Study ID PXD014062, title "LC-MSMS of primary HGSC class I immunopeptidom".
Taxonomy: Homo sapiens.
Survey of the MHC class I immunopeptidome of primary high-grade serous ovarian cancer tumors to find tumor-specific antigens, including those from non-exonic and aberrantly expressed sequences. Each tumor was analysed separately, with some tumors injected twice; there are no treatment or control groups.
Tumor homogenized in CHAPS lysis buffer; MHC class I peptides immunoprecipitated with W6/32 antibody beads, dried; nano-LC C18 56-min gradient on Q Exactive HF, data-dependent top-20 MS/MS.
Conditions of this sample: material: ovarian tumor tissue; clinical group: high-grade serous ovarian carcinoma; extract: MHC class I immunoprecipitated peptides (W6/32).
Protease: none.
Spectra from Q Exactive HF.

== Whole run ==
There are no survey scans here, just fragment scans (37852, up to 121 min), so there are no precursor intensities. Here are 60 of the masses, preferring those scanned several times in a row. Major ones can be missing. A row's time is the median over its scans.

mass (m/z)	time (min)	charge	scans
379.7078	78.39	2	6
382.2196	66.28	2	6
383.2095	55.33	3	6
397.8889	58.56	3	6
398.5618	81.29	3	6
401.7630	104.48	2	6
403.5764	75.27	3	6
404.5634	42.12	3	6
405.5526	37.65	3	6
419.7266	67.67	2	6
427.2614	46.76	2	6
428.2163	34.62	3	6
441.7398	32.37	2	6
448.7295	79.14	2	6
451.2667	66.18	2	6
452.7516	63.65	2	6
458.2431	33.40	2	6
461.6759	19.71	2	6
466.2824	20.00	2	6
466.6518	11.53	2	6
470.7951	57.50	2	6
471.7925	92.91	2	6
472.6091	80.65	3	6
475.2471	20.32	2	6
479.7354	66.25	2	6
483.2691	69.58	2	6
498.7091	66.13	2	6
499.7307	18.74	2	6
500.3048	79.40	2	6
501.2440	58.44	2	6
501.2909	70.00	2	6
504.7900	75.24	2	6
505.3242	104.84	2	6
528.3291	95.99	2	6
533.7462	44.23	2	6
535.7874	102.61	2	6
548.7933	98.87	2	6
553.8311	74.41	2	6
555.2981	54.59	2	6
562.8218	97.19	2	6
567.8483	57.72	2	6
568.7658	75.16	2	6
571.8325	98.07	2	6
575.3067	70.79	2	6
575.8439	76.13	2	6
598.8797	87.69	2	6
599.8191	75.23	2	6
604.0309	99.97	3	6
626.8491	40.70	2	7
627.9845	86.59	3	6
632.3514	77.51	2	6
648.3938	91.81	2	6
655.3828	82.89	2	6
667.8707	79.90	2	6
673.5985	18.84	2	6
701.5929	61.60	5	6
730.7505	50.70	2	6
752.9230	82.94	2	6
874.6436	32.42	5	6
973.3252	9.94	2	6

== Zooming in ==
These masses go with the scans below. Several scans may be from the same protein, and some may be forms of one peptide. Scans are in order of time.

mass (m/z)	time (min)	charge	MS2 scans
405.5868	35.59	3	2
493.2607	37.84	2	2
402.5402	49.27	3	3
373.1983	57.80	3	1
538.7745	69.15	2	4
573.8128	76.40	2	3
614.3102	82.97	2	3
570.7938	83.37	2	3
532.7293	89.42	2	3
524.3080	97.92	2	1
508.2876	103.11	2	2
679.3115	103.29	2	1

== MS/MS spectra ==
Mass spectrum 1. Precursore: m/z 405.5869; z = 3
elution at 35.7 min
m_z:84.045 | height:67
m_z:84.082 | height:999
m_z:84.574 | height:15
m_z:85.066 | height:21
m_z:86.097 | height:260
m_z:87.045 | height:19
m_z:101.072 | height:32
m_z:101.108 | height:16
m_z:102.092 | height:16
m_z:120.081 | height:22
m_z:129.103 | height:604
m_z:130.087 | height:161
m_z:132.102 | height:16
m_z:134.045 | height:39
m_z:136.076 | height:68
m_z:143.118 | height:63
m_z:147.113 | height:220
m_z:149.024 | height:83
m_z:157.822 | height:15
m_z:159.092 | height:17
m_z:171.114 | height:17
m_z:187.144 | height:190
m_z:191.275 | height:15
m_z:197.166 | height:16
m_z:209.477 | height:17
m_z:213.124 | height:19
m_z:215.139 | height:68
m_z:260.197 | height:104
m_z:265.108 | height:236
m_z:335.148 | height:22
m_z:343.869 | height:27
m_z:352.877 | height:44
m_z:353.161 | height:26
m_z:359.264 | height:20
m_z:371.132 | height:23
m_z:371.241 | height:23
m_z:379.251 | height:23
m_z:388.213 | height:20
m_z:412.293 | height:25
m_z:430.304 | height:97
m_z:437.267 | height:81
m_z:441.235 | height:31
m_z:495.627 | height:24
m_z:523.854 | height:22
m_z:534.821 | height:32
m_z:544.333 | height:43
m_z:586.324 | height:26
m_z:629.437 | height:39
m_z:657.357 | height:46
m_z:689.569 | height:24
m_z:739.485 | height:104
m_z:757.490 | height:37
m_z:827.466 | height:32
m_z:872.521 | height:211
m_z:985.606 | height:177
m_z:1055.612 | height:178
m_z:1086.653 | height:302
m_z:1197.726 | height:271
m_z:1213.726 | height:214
Annotated peaks: 147.11 y1, 260.20 y2, 359.26 y3, 430.30 y4, 629.44 y6, 757.49 y7, 379.25 y7^2+, 872.52 y8, 985.61 y9, 1086.65 y10, 586.32 b5, 657.36 b6, 534.82 b10^2+, 129.10 y1-H2O, 130.09 y1-NH3, 412.29 y4-H2O, 213.12 b2-NH3, 441.24 b4-NH3, 101.11 a1, 84.05 Q-NH3 immonium, 84.08 K-NH3 immonium, 86.10 L/I immonium, 101.07 Q immonium
Assignment: KTLDQAKAVLK, 99%

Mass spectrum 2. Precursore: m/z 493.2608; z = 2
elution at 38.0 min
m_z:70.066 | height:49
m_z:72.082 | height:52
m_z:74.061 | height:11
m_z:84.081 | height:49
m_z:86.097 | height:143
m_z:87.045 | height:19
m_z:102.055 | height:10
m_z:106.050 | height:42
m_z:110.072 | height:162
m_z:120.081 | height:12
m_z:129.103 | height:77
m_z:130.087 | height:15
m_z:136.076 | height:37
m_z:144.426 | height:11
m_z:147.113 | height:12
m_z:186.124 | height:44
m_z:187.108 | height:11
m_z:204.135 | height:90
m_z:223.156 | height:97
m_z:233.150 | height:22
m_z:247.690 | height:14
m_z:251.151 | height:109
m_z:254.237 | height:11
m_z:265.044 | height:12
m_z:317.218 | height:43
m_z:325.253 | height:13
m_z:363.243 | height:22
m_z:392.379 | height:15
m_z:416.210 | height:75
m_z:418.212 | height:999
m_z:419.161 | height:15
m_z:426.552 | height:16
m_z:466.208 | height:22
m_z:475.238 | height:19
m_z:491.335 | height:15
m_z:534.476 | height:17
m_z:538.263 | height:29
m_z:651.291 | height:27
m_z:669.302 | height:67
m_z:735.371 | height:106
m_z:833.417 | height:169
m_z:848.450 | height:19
Annotated peaks: 147.11 y1, 204.14 y2, 317.22 y3, 735.37 y7, 848.45 y8, 251.15 b2, 538.26 b5, 669.30 b6, 129.10 y1-H2O, 130.09 y1-NH3, 186.12 y2-H2O, 187.11 y2-NH3, 651.29 b6-H2O, 223.16 a2, 419.16 internal ADTM, 74.06 T immonium, 84.08 K-NH3 immonium, 86.10 L/I immonium, 110.07 H immonium
Assignment: HLADTMIGK, 99%

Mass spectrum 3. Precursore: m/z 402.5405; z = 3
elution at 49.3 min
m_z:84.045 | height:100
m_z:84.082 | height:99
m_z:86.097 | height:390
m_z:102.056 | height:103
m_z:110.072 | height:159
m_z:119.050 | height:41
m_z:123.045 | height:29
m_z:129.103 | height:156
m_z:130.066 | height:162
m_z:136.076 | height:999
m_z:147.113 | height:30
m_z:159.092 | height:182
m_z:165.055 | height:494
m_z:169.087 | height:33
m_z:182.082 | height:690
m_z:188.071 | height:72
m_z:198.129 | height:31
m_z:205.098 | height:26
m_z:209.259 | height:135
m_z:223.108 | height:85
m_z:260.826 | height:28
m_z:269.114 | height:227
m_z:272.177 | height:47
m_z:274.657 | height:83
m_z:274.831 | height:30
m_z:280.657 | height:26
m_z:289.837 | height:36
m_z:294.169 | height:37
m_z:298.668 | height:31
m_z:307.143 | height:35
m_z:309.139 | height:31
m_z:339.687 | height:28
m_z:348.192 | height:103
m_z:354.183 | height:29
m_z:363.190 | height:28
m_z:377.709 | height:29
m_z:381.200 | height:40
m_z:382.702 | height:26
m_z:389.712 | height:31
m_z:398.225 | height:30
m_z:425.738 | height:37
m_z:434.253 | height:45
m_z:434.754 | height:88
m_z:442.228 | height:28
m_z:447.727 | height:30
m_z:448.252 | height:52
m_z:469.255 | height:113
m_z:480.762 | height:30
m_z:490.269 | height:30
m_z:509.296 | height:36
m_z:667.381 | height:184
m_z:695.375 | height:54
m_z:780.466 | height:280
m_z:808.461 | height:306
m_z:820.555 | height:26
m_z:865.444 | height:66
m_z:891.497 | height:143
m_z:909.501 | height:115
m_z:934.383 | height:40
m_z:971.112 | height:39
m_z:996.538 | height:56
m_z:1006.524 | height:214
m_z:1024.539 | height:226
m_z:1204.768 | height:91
Annotated peaks: 182.08 y1, 269.11 y2, 294.17 b2, 381.20 b3, 509.30 b4, 695.38 b5, 348.19 b5^2+, 808.46 b6, 469.26 b7^2+, 1024.54 b8, 447.73 y7-H2O^2+, 363.19 b3-H2O, 1006.52 b8-H2O, 667.38 a5, 780.47 a6, 996.54 a8, 84.05 E-H2O immonium, 84.08 K-NH3 immonium, 86.10 L/I immonium, 102.06 E immonium, 110.07 H immonium, 136.08 Y immonium, 159.09 W immonium
Assignment: HRSKWLESY, 99%

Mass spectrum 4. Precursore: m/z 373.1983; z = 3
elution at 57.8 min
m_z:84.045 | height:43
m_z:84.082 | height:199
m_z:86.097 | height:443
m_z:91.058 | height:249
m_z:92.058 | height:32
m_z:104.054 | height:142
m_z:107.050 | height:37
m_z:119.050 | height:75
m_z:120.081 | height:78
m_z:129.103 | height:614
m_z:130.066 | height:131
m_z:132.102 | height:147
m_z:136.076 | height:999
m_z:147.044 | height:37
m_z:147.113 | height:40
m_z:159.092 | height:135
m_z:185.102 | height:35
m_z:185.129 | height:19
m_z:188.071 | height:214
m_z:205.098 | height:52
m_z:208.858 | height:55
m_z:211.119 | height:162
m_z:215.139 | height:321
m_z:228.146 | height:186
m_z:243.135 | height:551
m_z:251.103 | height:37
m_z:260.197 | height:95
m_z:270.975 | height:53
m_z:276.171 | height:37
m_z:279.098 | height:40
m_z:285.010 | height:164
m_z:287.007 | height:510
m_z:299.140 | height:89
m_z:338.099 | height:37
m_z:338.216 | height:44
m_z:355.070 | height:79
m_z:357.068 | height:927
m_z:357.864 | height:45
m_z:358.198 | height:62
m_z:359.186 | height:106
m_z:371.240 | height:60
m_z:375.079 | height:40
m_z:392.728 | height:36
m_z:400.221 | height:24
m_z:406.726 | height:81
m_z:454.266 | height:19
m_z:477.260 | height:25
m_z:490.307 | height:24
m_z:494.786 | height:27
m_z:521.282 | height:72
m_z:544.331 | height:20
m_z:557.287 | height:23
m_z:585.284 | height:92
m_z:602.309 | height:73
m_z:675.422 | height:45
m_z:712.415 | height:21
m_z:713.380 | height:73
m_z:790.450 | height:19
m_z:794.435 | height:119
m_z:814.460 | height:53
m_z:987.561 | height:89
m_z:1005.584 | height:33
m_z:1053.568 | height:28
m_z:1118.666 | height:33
Annotated peaks: 205.10 y1, 228.15 b2, 359.19 b3, 585.28 b5, 713.38 b6, 406.73 b7^2+, 211.12 b2-NH3, 794.44 b7-H2O, 557.29 a5, 84.05 E-H2O immonium, 84.08 K-NH3 immonium, 104.05 M immonium, 159.09 W immonium
Assignment: ARMPEKVTW, 90%

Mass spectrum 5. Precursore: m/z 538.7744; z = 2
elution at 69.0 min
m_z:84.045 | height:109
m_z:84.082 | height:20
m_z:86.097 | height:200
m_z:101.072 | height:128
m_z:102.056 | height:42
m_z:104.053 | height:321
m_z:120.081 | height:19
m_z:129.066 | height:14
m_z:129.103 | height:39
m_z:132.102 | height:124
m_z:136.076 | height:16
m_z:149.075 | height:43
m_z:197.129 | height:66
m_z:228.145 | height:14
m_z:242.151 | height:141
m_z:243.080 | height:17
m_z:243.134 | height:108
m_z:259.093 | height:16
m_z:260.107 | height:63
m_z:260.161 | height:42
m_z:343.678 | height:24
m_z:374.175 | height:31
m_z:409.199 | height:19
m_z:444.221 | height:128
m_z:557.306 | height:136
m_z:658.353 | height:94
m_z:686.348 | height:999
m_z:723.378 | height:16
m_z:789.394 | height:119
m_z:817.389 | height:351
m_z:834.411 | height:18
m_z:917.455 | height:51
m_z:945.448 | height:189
Annotated peaks: 132.10 y1, 260.16 y2, 228.15 b2, 444.22 b4, 557.31 b5, 686.35 b6, 343.68 b6^2+, 817.39 b7, 409.20 b7^2+, 945.45 b8, 242.15 y2-H2O, 243.13 y2-NH3, 374.18 y3-NH3, 658.35 a6, 789.39 a7, 917.46 a8, 260.11 internal MQ, 84.05 E-H2O immonium, 86.10 L/I immonium, 101.07 Q immonium, 102.06 E immonium, 104.05 M immonium
Assignment: ARTDLEMQI, 99%

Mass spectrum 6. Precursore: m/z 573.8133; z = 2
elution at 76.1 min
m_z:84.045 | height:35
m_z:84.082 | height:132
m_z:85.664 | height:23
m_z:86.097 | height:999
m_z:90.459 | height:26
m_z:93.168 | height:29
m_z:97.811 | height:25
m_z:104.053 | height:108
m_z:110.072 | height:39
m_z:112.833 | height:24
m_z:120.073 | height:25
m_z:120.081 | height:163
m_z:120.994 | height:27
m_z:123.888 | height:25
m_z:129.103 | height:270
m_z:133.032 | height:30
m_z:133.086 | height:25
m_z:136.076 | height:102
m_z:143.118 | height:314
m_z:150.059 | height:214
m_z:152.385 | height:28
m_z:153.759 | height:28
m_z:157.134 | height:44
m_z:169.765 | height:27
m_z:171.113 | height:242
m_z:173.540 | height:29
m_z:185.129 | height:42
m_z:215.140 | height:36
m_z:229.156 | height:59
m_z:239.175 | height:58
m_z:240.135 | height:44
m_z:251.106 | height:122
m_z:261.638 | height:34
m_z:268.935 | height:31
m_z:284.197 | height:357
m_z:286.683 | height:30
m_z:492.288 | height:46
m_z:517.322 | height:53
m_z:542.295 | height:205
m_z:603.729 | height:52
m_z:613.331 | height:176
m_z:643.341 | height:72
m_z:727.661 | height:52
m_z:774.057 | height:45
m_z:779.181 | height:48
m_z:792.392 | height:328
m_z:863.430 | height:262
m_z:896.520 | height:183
Annotated peaks: 150.06 y1, 251.11 y2, 492.29 y4, 792.39 y7, 863.43 y8, 171.11 b2, 284.20 b3, 896.52 b9, 143.12 a2, 157.13 internal LA-CO, 185.13 internal LA, 215.14 internal LT, 84.05 E-H2O immonium, 84.08 K-NH3 immonium, 86.10 L/I immonium, 104.05 M immonium
Assignment: GLLAGNEKLTM, 99%

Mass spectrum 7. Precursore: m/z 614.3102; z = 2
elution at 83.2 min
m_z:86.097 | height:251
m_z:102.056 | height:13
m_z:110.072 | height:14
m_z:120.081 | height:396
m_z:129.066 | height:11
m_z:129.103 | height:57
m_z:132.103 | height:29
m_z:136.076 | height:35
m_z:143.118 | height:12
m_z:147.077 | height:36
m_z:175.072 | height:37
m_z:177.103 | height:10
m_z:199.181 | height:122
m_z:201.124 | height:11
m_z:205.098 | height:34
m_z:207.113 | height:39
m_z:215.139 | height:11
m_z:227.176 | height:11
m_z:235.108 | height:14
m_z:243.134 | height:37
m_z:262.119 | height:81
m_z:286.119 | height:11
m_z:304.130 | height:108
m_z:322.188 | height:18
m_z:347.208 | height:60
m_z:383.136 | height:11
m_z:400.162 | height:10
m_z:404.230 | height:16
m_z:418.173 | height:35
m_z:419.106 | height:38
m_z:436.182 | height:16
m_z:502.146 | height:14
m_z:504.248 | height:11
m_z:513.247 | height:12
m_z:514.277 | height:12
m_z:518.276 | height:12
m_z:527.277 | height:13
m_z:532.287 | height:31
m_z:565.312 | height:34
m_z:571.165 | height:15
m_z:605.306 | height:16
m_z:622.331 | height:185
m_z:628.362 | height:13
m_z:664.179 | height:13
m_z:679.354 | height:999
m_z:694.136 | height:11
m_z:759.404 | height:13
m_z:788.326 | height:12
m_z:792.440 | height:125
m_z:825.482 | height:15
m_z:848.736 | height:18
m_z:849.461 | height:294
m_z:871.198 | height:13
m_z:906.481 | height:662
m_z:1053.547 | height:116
Annotated peaks: 322.19 y2, 565.31 y5, 622.33 y6, 679.35 y7, 792.44 y8, 849.46 y9, 906.48 y10, 1053.55 y11, 527.28 y11^2+, 175.07 b2, 436.18 b5, 404.23 y3-NH3, 518.28 y11-H2O^2+, 304.13 b3-H2O, 418.17 b5-H2O, 147.08 a2, 605.31 precursor-H2O^2+, 177.10 internal FG-CO, 205.10 internal FG, 207.11 internal SF-CO, 235.11 internal SF, 262.12 internal FGG, 86.10 L/I immonium, 120.08 F immonium
Assignment: SSFGGLGGGSVRF, 99%

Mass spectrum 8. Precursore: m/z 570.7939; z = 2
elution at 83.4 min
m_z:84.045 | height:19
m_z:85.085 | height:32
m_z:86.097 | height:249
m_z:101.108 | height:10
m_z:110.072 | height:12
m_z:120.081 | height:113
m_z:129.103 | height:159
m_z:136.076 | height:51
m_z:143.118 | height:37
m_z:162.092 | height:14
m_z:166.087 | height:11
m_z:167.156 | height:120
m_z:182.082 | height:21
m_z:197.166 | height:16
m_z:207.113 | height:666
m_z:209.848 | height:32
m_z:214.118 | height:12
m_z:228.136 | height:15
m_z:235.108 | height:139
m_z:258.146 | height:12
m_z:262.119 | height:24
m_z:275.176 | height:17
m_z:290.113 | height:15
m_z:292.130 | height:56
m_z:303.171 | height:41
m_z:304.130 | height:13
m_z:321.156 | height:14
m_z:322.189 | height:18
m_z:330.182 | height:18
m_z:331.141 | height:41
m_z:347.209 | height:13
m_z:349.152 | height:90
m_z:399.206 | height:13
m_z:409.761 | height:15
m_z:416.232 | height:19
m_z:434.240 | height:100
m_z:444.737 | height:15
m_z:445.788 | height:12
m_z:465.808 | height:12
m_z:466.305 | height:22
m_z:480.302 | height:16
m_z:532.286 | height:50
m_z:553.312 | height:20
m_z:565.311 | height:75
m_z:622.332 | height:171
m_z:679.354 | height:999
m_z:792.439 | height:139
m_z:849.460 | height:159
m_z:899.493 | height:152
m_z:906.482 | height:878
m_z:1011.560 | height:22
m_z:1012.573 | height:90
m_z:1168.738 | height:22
Relative to scan 7, this peptide measures about 87.03 Da lighter. The peaks in common include that scan's y2, y5, y6, y7, y8, y9 and y10. Moved by the same mass: scan 7's b5 to 349.15 (b4 here).
Annotated peaks: 166.09 y1, 322.19 y2, 565.31 y5, 622.33 y6, 679.35 y7, 792.44 y8, 849.46 y9, 906.48 y10, 235.11 b2, 292.13 b3, 349.15 b4, 416.23 y9-H2O^2+, 444.74 y10-H2O^2+, 331.14 b4-H2O, 207.11 a2, 321.16 a4, 228.14 internal GGL, 262.12 internal FGG, 86.10 L/I immonium, 120.08 F immonium
Assignment: SFGGLGGGSVRF, 99%

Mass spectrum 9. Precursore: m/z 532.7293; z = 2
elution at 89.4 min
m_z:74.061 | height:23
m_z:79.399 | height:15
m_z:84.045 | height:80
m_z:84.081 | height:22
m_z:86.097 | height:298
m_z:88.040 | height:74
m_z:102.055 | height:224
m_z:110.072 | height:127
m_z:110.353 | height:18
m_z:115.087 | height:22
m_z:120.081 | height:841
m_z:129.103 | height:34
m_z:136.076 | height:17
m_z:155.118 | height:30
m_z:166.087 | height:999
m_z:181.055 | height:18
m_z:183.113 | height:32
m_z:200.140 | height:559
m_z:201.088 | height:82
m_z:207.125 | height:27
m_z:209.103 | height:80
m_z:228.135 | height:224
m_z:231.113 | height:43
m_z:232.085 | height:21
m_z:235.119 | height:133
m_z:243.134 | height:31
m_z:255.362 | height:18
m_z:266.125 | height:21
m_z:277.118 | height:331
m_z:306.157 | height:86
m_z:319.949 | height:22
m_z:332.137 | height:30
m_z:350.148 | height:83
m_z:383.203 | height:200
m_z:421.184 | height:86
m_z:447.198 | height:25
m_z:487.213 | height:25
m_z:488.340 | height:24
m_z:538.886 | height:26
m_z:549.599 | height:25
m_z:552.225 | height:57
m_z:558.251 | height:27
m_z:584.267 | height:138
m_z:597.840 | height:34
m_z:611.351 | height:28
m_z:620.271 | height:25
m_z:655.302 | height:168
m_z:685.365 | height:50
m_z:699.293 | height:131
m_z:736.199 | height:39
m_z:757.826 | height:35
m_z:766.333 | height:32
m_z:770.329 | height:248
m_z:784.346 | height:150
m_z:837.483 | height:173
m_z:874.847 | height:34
Annotated peaks: 166.09 y1, 350.15 b3, 421.18 b4, 552.23 b5, 699.29 b6, 770.33 b7, 277.12 y2-H2O, 332.14 b3-H2O, 88.04 a1, 201.09 internal AE, 207.13 internal PH-CO, 209.10 internal HA, 235.12 internal PH, 306.16 internal PHA, 487.21 internal HAMF, 584.27 internal PHAMF, 655.30 internal PHAMFA, 84.05 E-H2O immonium, 102.06 E immonium, 110.07 H immonium, 120.08 F immonium
Assignment: DPHAMFAEF, 99%

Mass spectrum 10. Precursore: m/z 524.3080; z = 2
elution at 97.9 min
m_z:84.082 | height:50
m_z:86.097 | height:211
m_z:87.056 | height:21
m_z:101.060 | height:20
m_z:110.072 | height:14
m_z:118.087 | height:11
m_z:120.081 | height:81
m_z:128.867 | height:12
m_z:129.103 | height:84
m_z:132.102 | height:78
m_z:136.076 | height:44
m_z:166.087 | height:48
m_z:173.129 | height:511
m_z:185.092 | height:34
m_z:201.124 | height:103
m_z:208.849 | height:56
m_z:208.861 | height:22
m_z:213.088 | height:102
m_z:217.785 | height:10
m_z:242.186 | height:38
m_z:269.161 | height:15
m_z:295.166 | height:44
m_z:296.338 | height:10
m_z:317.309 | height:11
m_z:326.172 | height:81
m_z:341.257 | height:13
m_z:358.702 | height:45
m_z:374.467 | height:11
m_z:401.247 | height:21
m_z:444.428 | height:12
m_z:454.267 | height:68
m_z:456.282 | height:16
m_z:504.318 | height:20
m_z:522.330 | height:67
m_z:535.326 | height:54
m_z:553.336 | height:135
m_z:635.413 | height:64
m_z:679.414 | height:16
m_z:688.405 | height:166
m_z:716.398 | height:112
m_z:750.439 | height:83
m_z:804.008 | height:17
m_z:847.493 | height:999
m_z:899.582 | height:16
Annotated peaks: 132.10 y1, 295.17 y2, 522.33 y4, 635.41 y5, 750.44 y6, 847.49 y7, 201.12 b2, 504.32 y4-H2O, 173.13 a2, 185.09 internal PD-CO, 213.09 internal PD, 242.19 internal IK, 326.17 internal LPD, 341.26 internal IKV, 454.27 internal PDIK, 456.28 internal DIKV, 553.34 internal PDIKV, 716.40 internal PDIKVY, 84.08 K-NH3 immonium, 86.10 L/I immonium, 136.08 Y immonium
Assignment: SLPDIKVYL, 99%

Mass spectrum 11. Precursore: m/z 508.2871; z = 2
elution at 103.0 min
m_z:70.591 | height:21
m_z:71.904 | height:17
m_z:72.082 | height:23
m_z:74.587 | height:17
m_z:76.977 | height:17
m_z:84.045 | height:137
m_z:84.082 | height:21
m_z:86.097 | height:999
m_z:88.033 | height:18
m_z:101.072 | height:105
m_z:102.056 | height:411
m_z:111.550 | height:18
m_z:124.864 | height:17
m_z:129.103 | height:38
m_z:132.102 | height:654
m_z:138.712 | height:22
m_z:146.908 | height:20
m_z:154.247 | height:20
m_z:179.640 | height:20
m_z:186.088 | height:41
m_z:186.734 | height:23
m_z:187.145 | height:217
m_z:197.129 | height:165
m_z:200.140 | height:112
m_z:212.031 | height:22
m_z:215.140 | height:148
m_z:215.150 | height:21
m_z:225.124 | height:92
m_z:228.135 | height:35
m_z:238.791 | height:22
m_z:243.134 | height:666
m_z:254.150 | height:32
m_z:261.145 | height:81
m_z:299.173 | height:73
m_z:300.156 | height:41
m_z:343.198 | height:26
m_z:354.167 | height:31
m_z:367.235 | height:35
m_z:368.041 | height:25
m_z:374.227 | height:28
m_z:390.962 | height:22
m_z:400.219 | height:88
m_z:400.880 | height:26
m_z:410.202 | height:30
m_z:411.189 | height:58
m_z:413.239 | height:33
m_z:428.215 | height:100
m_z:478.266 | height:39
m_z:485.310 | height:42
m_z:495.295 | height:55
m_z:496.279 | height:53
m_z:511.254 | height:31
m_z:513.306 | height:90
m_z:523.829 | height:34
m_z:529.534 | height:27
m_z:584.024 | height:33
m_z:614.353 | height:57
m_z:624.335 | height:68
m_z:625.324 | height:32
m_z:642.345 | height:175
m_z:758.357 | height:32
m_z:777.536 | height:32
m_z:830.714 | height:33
Annotated peaks: 132.10 y1, 261.15 y2, 374.23 y3, 215.14 b2, 343.20 b3, 400.22 b4, 513.31 b5, 642.35 b6, 243.13 y2-H2O, 197.13 b2-H2O, 495.30 b5-H2O, 496.28 b5-NH3, 624.34 b6-H2O, 625.32 b6-NH3, 187.15 a2, 485.31 a5, 614.35 a6, 186.09 internal QG, 299.17 internal LQG, 300.16 internal GLE, 413.24 internal GLEI, 428.22 internal QGLE, 84.05 E-H2O immonium, 86.10 L/I immonium, 101.07 Q immonium, 102.06 E immonium
Assignment: TLQGLEIEL, 95%

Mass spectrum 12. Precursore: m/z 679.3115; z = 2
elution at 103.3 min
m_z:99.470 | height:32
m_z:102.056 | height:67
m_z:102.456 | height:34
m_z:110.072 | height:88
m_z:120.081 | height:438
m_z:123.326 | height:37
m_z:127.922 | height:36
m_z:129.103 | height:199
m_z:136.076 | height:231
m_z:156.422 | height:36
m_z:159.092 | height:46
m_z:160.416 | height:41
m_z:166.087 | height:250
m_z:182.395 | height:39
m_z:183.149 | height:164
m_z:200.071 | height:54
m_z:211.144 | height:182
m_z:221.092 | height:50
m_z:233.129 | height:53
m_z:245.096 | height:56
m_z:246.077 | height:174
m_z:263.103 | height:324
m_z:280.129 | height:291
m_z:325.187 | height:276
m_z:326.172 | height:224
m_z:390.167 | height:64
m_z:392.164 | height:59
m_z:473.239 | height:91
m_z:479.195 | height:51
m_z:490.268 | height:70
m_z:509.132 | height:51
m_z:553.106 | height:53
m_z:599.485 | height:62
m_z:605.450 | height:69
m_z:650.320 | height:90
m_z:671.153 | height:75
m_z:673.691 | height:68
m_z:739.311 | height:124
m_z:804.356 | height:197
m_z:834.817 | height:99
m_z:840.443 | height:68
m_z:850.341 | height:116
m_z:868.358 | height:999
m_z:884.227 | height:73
Annotated peaks: 166.09 y1, 280.13 y2, 490.27 y4, 245.10 b2, 392.16 b3, 479.20 b4, 739.31 b6, 868.36 b7, 263.10 y2-NH3, 473.24 y4-NH3, 804.36 b7-CH4SO, 850.34 b7-H2O, 183.15 internal PL-CO, 211.14 internal PL, 325.19 internal PLN, 390.17 internal PYE, 102.06 E immonium, 120.08 F immonium, 136.08 Y immonium
Assignment: M[+15.9949]PFSPYEPLNF, 99%

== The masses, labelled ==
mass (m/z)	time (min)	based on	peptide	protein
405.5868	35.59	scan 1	KTLDQAKAVLK	NAT10
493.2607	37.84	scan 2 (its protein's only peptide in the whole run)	HLADTMIGK	SPIN1 (rests on one peptide)
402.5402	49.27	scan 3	HRSKWLESY	PTGIS
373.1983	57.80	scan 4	ARMPEKVTW	RPL19
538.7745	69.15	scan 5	ARTDLEMQI	KRT19 (or a close relative)
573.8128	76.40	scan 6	GLLAGNEKLTM	KRT19 (or a close relative)
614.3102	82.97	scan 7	SSFGGLGGGSVRF	KRT19 (or a close relative)
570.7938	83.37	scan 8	SFGGLGGGSVRF	KRT19 (or a close relative)
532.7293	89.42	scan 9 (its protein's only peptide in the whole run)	DPHAMFAEF	DNAJB1 (rests on one peptide)
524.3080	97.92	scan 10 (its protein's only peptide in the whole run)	SLPDIKVYL	RGS14 (rests on one peptide)
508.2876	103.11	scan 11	TLQGLEIEL	KRT19 (or a close relative)
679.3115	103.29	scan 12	M[+15.9949]PFSPYEPLNF	CLU

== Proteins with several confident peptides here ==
- Scans 5, 6, 7, 8 and 11: 5 peptides of Keratin, type I cytoskeletal 19 (KRT19, P08727). These scans cover residues 13-25, 74-84, 196-204 and 302-310 of its 400 residues. 2 of the peptides could also come from a close relative.